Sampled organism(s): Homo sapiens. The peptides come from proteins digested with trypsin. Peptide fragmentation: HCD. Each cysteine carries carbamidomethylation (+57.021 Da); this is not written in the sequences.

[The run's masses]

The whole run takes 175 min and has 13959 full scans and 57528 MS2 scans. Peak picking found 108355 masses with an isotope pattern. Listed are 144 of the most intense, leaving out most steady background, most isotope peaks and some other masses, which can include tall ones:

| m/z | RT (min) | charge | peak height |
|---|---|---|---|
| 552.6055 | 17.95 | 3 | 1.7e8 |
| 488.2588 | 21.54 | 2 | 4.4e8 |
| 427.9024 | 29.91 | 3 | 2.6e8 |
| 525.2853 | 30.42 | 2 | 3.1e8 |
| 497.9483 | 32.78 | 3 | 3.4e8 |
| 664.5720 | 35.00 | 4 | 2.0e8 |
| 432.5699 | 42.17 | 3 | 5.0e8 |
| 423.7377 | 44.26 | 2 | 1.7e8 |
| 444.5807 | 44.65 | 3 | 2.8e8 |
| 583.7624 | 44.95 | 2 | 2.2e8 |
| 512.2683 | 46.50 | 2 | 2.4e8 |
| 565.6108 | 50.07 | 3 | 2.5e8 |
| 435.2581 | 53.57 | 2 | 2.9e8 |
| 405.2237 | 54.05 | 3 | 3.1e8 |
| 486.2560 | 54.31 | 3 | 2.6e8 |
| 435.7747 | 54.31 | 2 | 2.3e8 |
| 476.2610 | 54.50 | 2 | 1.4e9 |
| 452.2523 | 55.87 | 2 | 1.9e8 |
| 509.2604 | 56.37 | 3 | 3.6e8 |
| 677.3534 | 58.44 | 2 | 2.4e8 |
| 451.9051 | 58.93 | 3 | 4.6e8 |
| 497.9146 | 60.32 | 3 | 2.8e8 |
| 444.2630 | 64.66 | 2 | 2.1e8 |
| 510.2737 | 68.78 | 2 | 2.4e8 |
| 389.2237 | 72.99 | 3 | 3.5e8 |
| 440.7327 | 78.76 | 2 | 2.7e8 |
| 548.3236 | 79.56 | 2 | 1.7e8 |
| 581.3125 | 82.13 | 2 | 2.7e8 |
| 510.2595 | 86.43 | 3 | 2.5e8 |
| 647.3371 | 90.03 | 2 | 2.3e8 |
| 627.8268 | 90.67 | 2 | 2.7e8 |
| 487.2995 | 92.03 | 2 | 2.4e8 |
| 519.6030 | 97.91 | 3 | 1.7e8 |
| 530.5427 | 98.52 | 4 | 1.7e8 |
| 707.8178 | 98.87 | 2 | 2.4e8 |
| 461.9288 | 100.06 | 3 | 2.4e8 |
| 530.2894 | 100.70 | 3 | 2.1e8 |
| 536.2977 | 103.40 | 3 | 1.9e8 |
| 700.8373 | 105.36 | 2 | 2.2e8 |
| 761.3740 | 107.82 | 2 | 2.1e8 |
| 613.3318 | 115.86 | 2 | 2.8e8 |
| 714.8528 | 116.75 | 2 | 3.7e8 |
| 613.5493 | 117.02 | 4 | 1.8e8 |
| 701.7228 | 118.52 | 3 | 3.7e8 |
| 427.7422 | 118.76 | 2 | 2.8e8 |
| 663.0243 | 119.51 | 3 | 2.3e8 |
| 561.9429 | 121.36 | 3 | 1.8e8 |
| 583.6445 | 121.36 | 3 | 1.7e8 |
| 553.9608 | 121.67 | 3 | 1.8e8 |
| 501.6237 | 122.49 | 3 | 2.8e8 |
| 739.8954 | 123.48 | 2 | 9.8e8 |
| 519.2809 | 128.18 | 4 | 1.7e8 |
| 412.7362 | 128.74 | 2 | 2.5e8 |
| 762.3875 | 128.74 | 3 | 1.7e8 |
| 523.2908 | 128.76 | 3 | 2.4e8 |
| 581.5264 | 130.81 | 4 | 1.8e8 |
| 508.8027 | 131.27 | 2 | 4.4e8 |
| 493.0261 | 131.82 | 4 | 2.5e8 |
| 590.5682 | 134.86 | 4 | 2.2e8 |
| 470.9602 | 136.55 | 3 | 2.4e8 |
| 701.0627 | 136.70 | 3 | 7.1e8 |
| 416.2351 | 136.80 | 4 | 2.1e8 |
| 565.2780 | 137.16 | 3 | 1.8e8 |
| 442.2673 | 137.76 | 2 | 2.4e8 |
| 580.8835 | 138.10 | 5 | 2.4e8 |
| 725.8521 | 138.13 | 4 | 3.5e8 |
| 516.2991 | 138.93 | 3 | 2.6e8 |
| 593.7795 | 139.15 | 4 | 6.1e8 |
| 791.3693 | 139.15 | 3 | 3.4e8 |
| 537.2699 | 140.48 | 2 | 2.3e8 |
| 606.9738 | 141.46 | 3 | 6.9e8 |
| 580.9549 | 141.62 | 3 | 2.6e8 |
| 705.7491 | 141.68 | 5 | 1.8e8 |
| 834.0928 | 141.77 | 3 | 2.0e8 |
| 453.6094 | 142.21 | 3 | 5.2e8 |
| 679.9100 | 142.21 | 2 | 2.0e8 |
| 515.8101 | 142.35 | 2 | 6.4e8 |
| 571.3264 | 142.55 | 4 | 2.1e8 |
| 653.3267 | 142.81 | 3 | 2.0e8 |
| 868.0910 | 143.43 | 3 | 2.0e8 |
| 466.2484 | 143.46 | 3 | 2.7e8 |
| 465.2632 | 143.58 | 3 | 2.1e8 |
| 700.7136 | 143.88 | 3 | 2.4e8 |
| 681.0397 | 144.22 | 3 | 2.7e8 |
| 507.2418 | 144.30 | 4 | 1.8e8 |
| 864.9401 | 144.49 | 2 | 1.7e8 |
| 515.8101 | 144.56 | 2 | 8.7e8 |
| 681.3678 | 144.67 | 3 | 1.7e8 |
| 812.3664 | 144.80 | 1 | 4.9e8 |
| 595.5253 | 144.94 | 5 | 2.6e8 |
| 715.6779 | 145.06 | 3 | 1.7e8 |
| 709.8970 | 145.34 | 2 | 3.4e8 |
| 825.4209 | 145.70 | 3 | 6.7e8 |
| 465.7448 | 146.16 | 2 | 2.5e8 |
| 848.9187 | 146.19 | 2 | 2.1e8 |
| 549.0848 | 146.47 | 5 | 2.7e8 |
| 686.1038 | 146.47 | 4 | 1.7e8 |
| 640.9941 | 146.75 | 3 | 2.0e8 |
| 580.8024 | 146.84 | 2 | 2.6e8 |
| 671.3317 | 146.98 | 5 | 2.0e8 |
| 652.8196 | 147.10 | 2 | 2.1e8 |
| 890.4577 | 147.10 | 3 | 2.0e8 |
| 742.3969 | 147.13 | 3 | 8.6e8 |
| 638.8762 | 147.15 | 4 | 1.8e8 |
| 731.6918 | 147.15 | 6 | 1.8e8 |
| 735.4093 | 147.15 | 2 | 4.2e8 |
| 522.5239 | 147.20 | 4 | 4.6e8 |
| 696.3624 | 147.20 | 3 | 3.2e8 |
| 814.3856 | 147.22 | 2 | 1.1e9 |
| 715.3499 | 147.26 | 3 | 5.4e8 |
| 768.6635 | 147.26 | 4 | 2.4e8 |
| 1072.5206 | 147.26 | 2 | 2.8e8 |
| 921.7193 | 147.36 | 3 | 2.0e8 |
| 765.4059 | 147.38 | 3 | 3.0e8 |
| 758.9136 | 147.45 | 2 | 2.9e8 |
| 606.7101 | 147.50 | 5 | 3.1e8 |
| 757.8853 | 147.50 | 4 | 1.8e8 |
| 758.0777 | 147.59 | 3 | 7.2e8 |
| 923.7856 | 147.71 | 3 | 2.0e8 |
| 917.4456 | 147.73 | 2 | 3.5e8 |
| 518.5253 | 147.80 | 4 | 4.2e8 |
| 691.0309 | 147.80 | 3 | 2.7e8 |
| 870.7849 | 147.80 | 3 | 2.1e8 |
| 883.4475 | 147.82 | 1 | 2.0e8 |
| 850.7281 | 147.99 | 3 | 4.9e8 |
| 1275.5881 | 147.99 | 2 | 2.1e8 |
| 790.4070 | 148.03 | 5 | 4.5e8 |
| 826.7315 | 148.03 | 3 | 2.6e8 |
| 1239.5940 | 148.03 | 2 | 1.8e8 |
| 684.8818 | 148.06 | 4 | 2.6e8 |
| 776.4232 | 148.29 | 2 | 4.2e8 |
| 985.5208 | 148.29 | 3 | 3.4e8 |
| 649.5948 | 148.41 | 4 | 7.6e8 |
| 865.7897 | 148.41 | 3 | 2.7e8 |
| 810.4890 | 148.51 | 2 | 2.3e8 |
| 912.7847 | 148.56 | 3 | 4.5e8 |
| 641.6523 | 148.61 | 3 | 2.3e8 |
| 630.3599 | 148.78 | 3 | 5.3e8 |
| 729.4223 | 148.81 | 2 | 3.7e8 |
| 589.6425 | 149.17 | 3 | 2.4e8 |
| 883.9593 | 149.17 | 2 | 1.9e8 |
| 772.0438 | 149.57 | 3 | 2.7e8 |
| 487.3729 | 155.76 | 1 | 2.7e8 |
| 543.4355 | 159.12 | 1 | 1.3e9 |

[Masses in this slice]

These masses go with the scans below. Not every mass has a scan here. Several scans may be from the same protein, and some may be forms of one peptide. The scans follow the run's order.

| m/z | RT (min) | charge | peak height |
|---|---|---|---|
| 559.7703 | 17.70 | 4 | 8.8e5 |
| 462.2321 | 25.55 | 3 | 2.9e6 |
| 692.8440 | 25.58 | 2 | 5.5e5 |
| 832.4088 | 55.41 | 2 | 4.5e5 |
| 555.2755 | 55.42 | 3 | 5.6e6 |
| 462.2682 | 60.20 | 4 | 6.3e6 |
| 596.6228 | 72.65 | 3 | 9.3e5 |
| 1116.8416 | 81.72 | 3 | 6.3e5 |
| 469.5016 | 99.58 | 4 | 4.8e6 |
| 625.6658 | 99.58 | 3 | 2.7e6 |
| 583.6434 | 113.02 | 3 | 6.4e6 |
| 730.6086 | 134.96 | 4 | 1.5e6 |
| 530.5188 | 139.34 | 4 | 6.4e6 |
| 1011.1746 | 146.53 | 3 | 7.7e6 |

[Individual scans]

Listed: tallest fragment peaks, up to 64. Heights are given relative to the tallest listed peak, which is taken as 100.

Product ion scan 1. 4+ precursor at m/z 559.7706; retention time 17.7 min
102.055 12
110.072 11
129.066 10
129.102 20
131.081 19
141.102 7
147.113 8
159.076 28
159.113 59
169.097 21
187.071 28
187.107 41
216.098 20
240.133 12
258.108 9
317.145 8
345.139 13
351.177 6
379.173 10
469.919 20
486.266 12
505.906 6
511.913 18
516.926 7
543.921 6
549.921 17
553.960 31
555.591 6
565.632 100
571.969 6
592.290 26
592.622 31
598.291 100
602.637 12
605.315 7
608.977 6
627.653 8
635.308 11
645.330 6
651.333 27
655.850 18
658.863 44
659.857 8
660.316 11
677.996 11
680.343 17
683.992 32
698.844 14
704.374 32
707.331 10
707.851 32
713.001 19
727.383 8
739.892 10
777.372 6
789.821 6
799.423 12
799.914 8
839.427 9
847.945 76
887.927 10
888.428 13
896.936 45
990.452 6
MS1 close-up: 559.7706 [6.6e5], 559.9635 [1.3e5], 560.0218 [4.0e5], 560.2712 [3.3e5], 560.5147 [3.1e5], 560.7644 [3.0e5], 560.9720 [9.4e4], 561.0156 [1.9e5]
Annotated peaks: y1+ 147.113 | y2++ 131.081 | y5+ 486.266 | y13++ 707.851 | y17++ 896.936 | y19+++ 660.316 | y20+++ 683.992 | y21+++ 713.001 | b2+ 187.107 | y1-H2O+ 129.102 | y13-H3PO4++ 658.863 | y13-H2O++ 698.844 | y16-H3PO4++ 799.423 | y17-H3PO4++ 847.945 | y17-H2O++ 887.927 | y17-NH3++ 888.428 | b2-H2O+ 169.097 | b3-H2O+ 240.133 | a2+ 159.113 | int. AG 129.066 | int. SA 159.076 | int. GE 187.071 | int. SAG 216.098 | int. AGE 258.108 | int. SAGE 345.139 | int. PGSH 379.173 | imm(E) 102.055 | imm(H) 110.072
Sequences that fit: {"VSAGEPGSHPS[+79.9663]PAPRRSPAGNK": "50%", "VSAGEPGSHPSPAPRRS[+79.9663]PAGNK": "45%"}
Too few site-determining ions to place the modification firmly.
Protein: FERM, ARHGEF and pleckstrin domain-containing protein 1 (FARP1, Q9Y4F1)

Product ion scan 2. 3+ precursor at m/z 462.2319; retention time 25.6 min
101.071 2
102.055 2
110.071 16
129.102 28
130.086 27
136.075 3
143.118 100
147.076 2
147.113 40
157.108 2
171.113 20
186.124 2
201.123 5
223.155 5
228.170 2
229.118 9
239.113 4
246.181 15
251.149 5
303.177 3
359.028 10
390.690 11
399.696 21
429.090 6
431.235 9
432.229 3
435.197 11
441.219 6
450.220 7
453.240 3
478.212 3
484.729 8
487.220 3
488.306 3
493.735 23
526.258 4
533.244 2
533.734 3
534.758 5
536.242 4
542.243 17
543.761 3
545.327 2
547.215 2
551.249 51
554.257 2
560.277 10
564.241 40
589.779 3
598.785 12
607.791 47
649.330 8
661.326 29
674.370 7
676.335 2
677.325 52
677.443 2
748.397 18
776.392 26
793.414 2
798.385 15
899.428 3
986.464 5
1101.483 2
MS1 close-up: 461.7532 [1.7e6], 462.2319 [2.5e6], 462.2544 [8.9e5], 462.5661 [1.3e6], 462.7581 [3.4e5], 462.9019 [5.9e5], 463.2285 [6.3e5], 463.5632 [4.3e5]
Annotated peaks: y1+ 147.076 | y2+ 303.177 | y3+ 431.235 | y4+ 560.277 | y5+ 661.326 | y6+ 798.385 | y6++ 399.696 | y7+ 899.428 | y7++ 450.220 | y8+ 986.464 | y8++ 493.735 | y9+ 1101.483 | y9++ 551.249 | y10++ 607.791 | b2+ 171.113 | y6-H2O++ 390.690 | y7-H2O++ 441.219 | y8-H2O++ 484.729 | y9-H2O++ 542.243 | y10-H2O++ 598.785 | b10-NH3++ 533.244 | a2+ 143.118 | int. ID-CO 201.123 | int. ID 229.118 | int. TH 239.113 | imm(Q) 101.071 | imm(E) 102.055 | imm(H) 110.071
Sequences that fit: {"GIIDSTHTEQRQ": "99%"}
Protein: Plasma membrane calcium-transporting ATPase 2 (ATP2B2, Q01814)

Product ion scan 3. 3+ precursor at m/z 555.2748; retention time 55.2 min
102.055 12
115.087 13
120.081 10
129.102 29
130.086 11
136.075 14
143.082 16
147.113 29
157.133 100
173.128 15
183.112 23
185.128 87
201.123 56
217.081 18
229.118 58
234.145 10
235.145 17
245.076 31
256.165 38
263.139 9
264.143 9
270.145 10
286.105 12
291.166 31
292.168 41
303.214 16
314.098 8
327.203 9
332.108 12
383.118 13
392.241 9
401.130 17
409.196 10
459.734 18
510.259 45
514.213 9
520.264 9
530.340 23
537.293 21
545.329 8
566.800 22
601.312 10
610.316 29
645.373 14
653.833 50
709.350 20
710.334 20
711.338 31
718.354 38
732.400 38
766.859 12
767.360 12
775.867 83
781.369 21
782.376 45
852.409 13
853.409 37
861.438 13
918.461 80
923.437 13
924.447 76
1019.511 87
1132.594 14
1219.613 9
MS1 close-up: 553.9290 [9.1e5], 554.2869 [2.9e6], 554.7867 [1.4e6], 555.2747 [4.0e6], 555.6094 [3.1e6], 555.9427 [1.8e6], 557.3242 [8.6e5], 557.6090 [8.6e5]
Annotated peaks: y1+ 147.113 | y2+ 303.214 | y4+ 530.340 | y5+ 645.373 | y6+ 732.400 | y7+ 861.438 | y8+ 918.461 | y8++ 459.734 | y9+ 1019.511 | y9++ 510.259 | y10+ 1132.594 | y10++ 566.800 | y11++ 610.316 | y12++ 653.833 | y13++ 718.354 | y14++ 775.867 | b2+ 229.118 | y1-H2O+ 129.102 | y1-NH3+ 130.086 | y11-H2O++ 601.312 | y13-H2O++ 709.350 | y14-H2O++ 766.859 | y14-NH3++ 767.360 | b5-H2O+ 514.213 | a2+ 201.123 | int. ES 217.081 | int. DE 245.076 | int. DES-H2O 314.098 | int. DES 332.108 | imm(E) 102.055
Sequences that fit: {"IDESSLTGESDQVRK": "99%"}
Protein: Plasma membrane calcium-transporting ATPase 2 (ATP2B2, Q01814)
Probable co-eluting peptide: ALAAAGYDVEK [z=2] - b2+ 185.128 | b3+ 256.165 | b4+ 327.203 | y6+ 710.334 | y7+ 781.369 | y8+ 852.409

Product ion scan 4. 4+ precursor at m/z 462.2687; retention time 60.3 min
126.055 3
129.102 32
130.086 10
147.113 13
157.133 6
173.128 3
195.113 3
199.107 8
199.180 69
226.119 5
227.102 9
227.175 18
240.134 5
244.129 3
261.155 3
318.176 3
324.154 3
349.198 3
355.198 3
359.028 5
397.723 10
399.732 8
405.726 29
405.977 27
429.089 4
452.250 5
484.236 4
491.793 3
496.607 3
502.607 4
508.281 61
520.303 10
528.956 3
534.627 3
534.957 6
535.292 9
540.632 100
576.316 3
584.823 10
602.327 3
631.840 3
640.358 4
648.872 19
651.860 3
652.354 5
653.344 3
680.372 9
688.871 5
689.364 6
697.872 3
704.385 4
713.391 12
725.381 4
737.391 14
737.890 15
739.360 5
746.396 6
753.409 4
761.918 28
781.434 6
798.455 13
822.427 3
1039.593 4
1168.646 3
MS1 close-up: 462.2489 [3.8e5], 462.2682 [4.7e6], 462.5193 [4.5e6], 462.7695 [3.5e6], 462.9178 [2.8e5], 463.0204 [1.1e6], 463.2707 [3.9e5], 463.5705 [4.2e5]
Annotated peaks: y1+ 147.113 | y2+ 261.155 | y3+ 318.176 | y7+ 798.455 | y7++ 399.732 | y9++ 491.793 | y10+ 1039.593 | y10++ 520.303 | y11+ 1168.646 | y11++ 584.823 | y12++ 648.872 | y13++ 713.391 | y14++ 761.918 | y14+++ 508.281 | y15+++ 540.632 | y15++++ 405.726 | b2+ 227.175 | y1-H2O+ 129.102 | y1-NH3+ 130.086 | y2-NH3+ 244.129 | y7-NH3+ 781.434 | y11-NH3++ 576.316 | y12-NH3++ 640.358 | y13-H2O++ 704.385 | y14-NH3++ 753.409 | a2+ 199.180 | int. PP 195.113 | int. PE-CO 199.107 | int. PE 227.102 | int. PPE 324.154 | int. PEK 355.198 | int. PPEK 452.250 | int. PEKE 484.236 | int. PRQVGN 652.354 | y15++++ iso1 405.977
Sequences that fit: {"ILPPEKEGALPRQVGNK": "99%"}
Protein: Plasma membrane calcium-transporting ATPase 2 (ATP2B2, Q01814) (or a close relative)

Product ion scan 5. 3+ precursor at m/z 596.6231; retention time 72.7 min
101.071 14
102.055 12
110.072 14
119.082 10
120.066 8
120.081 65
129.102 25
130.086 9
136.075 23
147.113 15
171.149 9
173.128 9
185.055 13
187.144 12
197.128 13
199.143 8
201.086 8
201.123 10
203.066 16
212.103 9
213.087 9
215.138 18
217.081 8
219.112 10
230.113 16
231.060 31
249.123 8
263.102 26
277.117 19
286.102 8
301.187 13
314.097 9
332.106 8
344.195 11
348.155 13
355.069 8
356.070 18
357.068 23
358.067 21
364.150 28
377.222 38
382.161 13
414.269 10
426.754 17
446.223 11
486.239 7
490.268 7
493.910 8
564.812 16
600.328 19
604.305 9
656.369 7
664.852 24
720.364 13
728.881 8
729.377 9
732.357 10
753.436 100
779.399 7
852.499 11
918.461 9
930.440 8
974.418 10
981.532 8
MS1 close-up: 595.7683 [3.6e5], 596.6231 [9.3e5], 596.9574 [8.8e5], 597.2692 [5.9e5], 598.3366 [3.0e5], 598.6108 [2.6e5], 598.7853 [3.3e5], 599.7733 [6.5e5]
Annotated peaks: y1+ 147.113 | y3+ 301.187 | y7+ 753.436 | y7++ 377.222 | y8+ 852.499 | y8++ 426.754 | y9+ 981.532 | y10++ 564.812 | y11++ 600.328 | y12++ 664.852 | y13++ 728.881 | y14++ 779.399 | b2+ 231.060 | b3+ 332.106 | y1-H2O+ 129.102 | y1-NH3+ 130.086 | y13-NH3++ 720.364 | b3-H2O+ 314.097 | a2+ 203.066 | int. VP 197.128 | int. EA 201.086 | int. TQ-H2O 212.103 | int. DT 217.081 | int. AF 219.112 | int. TQ 230.113 | int. FE-CO 249.123 | int. FE 277.117 | int. EAF 348.155 | imm(Q) 101.071 | imm(E) 102.055 | imm(F) 120.081 | y13++ iso1 729.377
Sequences that fit: {"DDTQEAFEVPQRAPGK": "99%"}
Protein: FERM, ARHGEF and pleckstrin domain-containing protein 1 (FARP1, Q9Y4F1)

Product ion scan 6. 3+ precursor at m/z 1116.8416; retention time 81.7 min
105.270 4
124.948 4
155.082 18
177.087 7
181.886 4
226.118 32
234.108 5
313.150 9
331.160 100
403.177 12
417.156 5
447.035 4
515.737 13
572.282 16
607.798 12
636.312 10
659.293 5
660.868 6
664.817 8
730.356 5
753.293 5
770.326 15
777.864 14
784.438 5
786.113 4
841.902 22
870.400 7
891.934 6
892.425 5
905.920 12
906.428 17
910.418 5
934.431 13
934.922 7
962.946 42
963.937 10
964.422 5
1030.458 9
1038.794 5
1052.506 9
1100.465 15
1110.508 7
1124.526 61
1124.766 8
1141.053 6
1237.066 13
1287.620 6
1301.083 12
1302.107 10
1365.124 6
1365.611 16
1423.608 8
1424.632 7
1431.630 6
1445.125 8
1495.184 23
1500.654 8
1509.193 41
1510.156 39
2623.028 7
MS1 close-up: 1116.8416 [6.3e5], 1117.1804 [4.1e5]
Annotated peaks: y2+ 177.087 | y3+ 234.108 | y4+ 331.160 | y10+ 1100.465 | y13+ 1423.608 | b3+ 403.177 | b8+ 1030.458 | b8++ 515.737 | b9++ 572.282 | b10++ 607.798 | b11++ 636.312 | b12++ 664.817 | b14++ 777.864 | b15++ 841.902 | b16++ 870.400 | b17++ 905.920 | b18++ 934.431 | b19++ 962.946 | b22++ 1124.526 | b24++ 1237.066 | b25++ 1301.083 | b26++ 1365.124 | b27++ 1445.125 | b28++ 1509.193 | y4-H2O+ 313.150 | b28-NH3++ 1500.654 | parent-H2O+++ 1110.508 | int. GP 155.082 | int. PQ 226.118 | b17++ iso1 906.428
Sequences that fit: {"RMDEQRVDLAGGPEQGAGGPPEPQQQCQPGAS picked at isotope +1": "99%"}
Protein: G-protein-signaling modulator 1 (GPSM1, Q86YR5)

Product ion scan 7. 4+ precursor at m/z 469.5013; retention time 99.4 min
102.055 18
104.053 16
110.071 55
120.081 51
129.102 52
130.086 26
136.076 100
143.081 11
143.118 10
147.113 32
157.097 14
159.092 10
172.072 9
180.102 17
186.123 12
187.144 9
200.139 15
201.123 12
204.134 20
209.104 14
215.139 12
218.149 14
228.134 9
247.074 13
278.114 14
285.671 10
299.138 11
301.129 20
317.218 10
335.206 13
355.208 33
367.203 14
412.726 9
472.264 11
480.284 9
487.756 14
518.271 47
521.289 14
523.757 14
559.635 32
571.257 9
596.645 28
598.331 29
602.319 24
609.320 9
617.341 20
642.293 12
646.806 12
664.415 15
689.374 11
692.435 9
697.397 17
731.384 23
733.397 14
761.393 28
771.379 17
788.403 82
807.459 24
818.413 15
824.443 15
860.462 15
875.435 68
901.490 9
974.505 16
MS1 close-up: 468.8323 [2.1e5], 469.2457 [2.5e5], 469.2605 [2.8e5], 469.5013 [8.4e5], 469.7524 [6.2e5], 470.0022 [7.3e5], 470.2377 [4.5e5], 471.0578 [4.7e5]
Annotated peaks: y1+ 147.113 | y2+ 218.149 | y3+ 355.208 | y4+ 518.271 | y5+ 617.341 | y6+ 731.384 | y7+ 788.403 | y8+ 901.490 | b2+ 157.097 | b7+ 697.397 | b8+ 860.462 | b9+ 974.505 | b9++ 487.756 | y1-NH3+ 130.086 | y2-H2O+ 200.139 | y2-NH3+ 201.123 | y7-NH3+ 771.379 | a2+ 129.102 | int. GN 172.072 | int. HA 209.104 | int. NI 228.134 | int. YN 278.114 | int. YH 301.129 | imm(E) 102.055 | imm(H) 110.071 | imm(Y) 136.076
Sequences that fit: {"VGEARALYNIGNVYHAK": "50%", "VGEARALYNLGNVYHAK": "50%"}
These differ only by I and L, which have the same mass.
Protein: G-protein-signaling modulator 1 (GPSM1, Q86YR5) (or a close relative)

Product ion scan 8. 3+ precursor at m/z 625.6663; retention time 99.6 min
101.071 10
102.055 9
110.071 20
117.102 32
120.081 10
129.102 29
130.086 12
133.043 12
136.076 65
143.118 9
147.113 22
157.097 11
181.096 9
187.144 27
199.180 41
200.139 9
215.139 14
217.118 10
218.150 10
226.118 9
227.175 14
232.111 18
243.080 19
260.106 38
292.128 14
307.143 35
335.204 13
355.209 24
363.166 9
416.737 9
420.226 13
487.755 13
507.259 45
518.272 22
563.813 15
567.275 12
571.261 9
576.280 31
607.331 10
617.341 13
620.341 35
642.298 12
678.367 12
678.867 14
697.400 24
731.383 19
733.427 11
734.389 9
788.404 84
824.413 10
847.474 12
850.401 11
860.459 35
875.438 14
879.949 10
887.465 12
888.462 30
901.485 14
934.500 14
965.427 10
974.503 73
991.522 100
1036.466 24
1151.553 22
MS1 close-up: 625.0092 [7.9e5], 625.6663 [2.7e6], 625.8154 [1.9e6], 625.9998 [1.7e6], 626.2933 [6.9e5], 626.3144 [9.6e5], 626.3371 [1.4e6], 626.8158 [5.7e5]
Annotated peaks: y1+ 147.113 | y2+ 218.150 | y3+ 355.209 | y4+ 518.272 | y5+ 617.341 | y6+ 731.383 | y7+ 788.404 | y8+ 901.485 | y16++ 888.462 | b2+ 157.097 | b7+ 697.400 | b8+ 860.459 | b9+ 974.503 | b9++ 487.755 | y1-NH3+ 130.086 | y2-H2O+ 200.139 | y16-NH3++ 879.949 | a2+ 129.102 | imm(E) 102.055 | imm(H) 110.071 | imm(Y) 136.076
Sequences that fit: {"VGEARALYNIGNVYHAK": "50%", "VGEARALYNLGNVYHAK": "50%"}
These differ only by I and L, which have the same mass.
Protein: G-protein-signaling modulator 1 (GPSM1, Q86YR5) (or a close relative)
Probable co-eluting peptide: VCGSNLLSICK [z=2] - b2+ 260.106 | y2+ 307.143 | y3+ 420.226 | y4+ 507.259 | y5+ 620.341 | y6+ 733.427 | y7+ 847.474 | y8+ 934.500 | y9+ 991.522 | y10+ 1151.553

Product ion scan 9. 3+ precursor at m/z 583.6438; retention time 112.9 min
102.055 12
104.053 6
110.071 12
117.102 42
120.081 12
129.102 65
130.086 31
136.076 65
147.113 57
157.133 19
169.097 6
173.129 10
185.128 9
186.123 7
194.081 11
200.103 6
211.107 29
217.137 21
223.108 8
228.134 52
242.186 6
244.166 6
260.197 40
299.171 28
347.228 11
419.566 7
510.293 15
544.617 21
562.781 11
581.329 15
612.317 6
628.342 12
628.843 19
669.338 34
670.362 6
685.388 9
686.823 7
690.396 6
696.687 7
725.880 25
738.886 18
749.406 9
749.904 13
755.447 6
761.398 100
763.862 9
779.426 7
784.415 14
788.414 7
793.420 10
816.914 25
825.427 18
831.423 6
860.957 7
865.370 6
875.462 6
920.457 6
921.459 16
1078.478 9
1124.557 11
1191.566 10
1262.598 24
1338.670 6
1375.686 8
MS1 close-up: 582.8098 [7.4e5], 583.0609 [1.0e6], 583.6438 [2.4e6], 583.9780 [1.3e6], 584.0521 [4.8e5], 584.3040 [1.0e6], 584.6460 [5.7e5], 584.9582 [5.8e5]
Annotated peaks: y1+ 147.113 | y2+ 260.197 | y9+ 1124.557 | y9++ 562.781 | y10++ 612.317 | y11++ 669.338 | y12++ 725.880 | y13++ 761.398 | y14++ 825.427 | b2+ 228.134 | b3+ 299.171 | y1-H2O+ 129.102 | y1-NH3+ 130.086 | y2-H2O+ 242.186 | y14-NH3++ 816.914 | b2-NH3+ 211.107 | int. AI-CO 157.133 | int. AI 185.128 | int. QA 200.103 | imm(E) 102.055 | imm(F) 120.081
Sequences that fit: {"VQAINVSSRFEEEIK": "99%"}
Protein: EF-hand domain-containing protein D2 (EFHD2, Q96C19)

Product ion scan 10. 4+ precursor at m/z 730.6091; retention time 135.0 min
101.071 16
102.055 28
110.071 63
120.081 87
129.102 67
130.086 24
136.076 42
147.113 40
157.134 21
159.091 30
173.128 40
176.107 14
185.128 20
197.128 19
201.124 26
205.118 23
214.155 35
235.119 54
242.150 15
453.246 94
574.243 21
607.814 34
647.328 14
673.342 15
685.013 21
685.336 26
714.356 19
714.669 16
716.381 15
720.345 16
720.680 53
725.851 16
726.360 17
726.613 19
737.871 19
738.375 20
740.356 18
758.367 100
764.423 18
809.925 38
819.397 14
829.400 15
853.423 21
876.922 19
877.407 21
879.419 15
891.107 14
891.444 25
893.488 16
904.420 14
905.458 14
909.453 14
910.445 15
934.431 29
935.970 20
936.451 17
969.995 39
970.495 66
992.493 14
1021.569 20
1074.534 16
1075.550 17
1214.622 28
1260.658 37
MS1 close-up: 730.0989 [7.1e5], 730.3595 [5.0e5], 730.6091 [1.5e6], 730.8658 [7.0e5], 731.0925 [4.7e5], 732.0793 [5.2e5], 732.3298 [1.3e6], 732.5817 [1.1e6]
Annotated peaks: y1+ 147.113 | y7++ 453.246 | y10+ 1214.622 | y10++ 607.814 | y14++ 809.925 | y19++ 1074.534 | b2+ 242.150 | y1-H2O+ 129.102 | y1-NH3+ 130.086 | a1+ 101.071 | a2+ 214.155 | parent-H2O++++ 725.851 | imm(E) 102.055 | imm(H) 110.071 | imm(W) 159.091
Sequences that fit: {"QLSWNAANATQDPGHLPPDVRETLCK picked at isotope +1": "80%", "QLSWN[+0.9840]AANATQDPGHLPPDVRETLCK": "10%"}
The extra dalton could be deamidation or an isotope peak.
Protein: G-protein-signaling modulator 1 (GPSM1, Q86YR5)

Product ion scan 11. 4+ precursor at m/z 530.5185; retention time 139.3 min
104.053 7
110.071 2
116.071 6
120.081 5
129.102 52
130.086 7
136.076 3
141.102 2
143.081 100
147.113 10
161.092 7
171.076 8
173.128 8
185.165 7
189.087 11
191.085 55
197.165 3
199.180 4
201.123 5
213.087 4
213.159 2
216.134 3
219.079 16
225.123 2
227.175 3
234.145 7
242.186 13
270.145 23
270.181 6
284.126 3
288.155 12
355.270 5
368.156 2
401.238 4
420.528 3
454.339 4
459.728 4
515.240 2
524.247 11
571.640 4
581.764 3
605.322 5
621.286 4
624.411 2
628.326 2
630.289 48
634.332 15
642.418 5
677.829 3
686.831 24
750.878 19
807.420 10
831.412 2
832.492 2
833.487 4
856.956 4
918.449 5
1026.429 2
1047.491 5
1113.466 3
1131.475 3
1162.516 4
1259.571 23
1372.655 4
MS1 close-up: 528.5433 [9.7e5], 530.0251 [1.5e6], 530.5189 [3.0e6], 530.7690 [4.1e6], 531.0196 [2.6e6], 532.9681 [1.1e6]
Annotated peaks: y1+ 147.113 | y2+ 234.145 | y6+ 831.412 | y7+ 918.449 | y7++ 459.728 | y8+ 1047.491 | y8++ 524.247 | y9+ 1162.516 | y9++ 581.764 | y10+ 1259.571 | y10++ 630.289 | y10+++ 420.528 | y11+ 1372.655 | y11++ 686.831 | y12++ 750.878 | y13++ 807.420 | y14++ 856.956 | y14+++ 571.640 | y15+++ 605.322 | y16+++ 634.332 | b2+ 219.079 | y1-H2O+ 129.102 | y1-NH3+ 130.086 | y2-H2O+ 216.134 | y8-H2O++ 515.240 | y10-H2O++ 621.286 | y11-H2O++ 677.829 | a2+ 191.085 | int. ST-CO 161.092 | int. ST-H2O 171.076 | int. TV-CO 173.128 | int. VI-CO 185.165 | int. ST 189.087 | int. TV 201.123 | int. PD 213.087 | int. VI 213.159 | int. IK 242.186 | int. STV-H2O 270.145 | int. STV 288.155 | int. IKL 355.270 | int. STVI 401.238 | int. VIKL 454.339 | imm(M) 104.053 | imm(F) 120.081 | imm(Y) 136.076
Sequences that fit: {"SMSTVIKLPDESFRMYSK": "99%"}
Protein: Plasma membrane calcium-transporting ATPase 2 (ATP2B2, Q01814)

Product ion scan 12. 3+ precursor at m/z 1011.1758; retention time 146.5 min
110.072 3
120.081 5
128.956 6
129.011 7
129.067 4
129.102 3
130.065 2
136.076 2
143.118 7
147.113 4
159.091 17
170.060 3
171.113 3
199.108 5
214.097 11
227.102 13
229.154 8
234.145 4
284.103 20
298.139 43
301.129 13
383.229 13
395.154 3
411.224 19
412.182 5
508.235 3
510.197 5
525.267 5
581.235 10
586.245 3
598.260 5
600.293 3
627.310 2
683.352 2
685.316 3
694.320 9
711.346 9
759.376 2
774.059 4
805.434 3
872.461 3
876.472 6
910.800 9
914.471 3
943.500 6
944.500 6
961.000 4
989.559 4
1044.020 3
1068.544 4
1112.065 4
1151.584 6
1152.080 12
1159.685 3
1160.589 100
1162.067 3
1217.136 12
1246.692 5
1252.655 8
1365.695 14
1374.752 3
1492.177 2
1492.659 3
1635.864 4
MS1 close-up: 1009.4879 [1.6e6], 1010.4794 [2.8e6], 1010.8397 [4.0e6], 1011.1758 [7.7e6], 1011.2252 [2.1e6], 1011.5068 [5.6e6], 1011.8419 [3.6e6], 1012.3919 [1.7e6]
Annotated peaks: y1+ 147.113 | y2+ 234.145 | y7+ 805.434 | y8+ 876.472 | y9+ 989.559 | y12+ 1246.692 | y13+ 1374.752 | y15+ 1635.864 | y18++ 961.000 | y20++ 1068.544 | y21++ 1112.065 | y22++ 1160.589 | y23++ 1217.136 | y24++ 1252.655 | y26++ 1365.695 | y26+++ 910.800 | b2+ 301.129 | b5+ 598.260 | b6+ 711.346 | y1-H2O+ 129.102 | y22-H2O++ 1151.584 | y22-NH3++ 1152.080 | b2-NH3+ 284.103 | b4-NH3+ 510.197 | b5-NH3+ 581.235 | b6-NH3+ 694.320 | b14-NH3+ 1492.659 | a6+ 683.352 | int. GI-CO 143.118 | int. GI 171.113 | int. PE-CO 199.108 | int. PE 227.102 | int. PEA 298.139 | int. PEAL 411.224 | int. NPEA 412.182 | int. PSNTGE 586.245 | imm(F) 120.081 | imm(W) 159.091
Sequences that fit: {"WNPEALPSNTGEVNFQSGIIAARCAISK picked at isotope +1": "99%"}
Protein: Glycogen debranching enzyme (AGL, P35573)

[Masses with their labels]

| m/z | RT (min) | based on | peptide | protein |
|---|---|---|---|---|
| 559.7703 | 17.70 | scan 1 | VSAGEPGSHPS[+79.9663]PAPRRSPAGNK (site uncertain) | FARP1 |
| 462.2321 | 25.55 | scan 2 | GIIDSTHTEQRQ | ATP2B2 |
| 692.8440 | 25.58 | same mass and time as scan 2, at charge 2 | GIIDSTHTEQRQ | ATP2B2 |
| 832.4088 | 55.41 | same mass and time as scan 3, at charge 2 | IDESSLTGESDQVRK | ATP2B2 |
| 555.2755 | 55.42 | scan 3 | IDESSLTGESDQVRK | ATP2B2 |
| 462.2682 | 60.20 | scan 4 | ILPPEKEGALPRQVGNK | ATP2B2 (or a close relative) |
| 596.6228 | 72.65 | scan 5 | DDTQEAFEVPQRAPGK | FARP1 |
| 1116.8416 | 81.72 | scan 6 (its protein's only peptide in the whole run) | RMDEQRVDLAGGPEQGAGGPPEPQQQCQPGAS picked at isotope +1 | GPSM1 (rests on one peptide) |
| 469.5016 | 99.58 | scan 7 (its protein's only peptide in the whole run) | VGEARALYNIGNVYHAK (I or L uncertain) | GPSM1 (or a close relative) (rests on one peptide) |
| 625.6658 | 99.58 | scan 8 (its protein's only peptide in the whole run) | VGEARALYNIGNVYHAK (I or L uncertain) | GPSM1 (or a close relative) (rests on one peptide) |
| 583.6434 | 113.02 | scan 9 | VQAINVSSRFEEEIK | EFHD2 |
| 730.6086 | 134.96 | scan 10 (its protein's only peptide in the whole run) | QLSWNAANATQDPGHLPPDVRETLCK picked at isotope +1 (uncertain) | GPSM1 (rests on one peptide) |
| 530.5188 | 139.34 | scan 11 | SMSTVIKLPDESFRMYSK | ATP2B2 |
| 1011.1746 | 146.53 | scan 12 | WNPEALPSNTGEVNFQSGIIAARCAISK picked at isotope +1 | AGL |

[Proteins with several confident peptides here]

- Scans 1 and 5: 2 peptides of FERM, ARHGEF and pleckstrin domain-containing protein 1 (FARP1, Q9Y4F1). These scans cover residues 48-63 and 417-438 of its 1045 residues.
- Scans 2, 3, 4 and 11: 4 peptides of Plasma membrane calcium-transporting ATPase 2 (ATP2B2, Q01814). These scans cover residues 236-250, 552-568, 608-625 and 802-813 of its 1243 residues. 1 of the peptides could also come from a close relative.
- Scans 6, 7, 8 and 10: 3 peptides of G-protein-signaling modulator 1 (GPSM1, Q86YR5). These scans cover residues 143-159, 162-187 and 644-675 of its 675 residues. 1 of the peptides could also come from a close relative.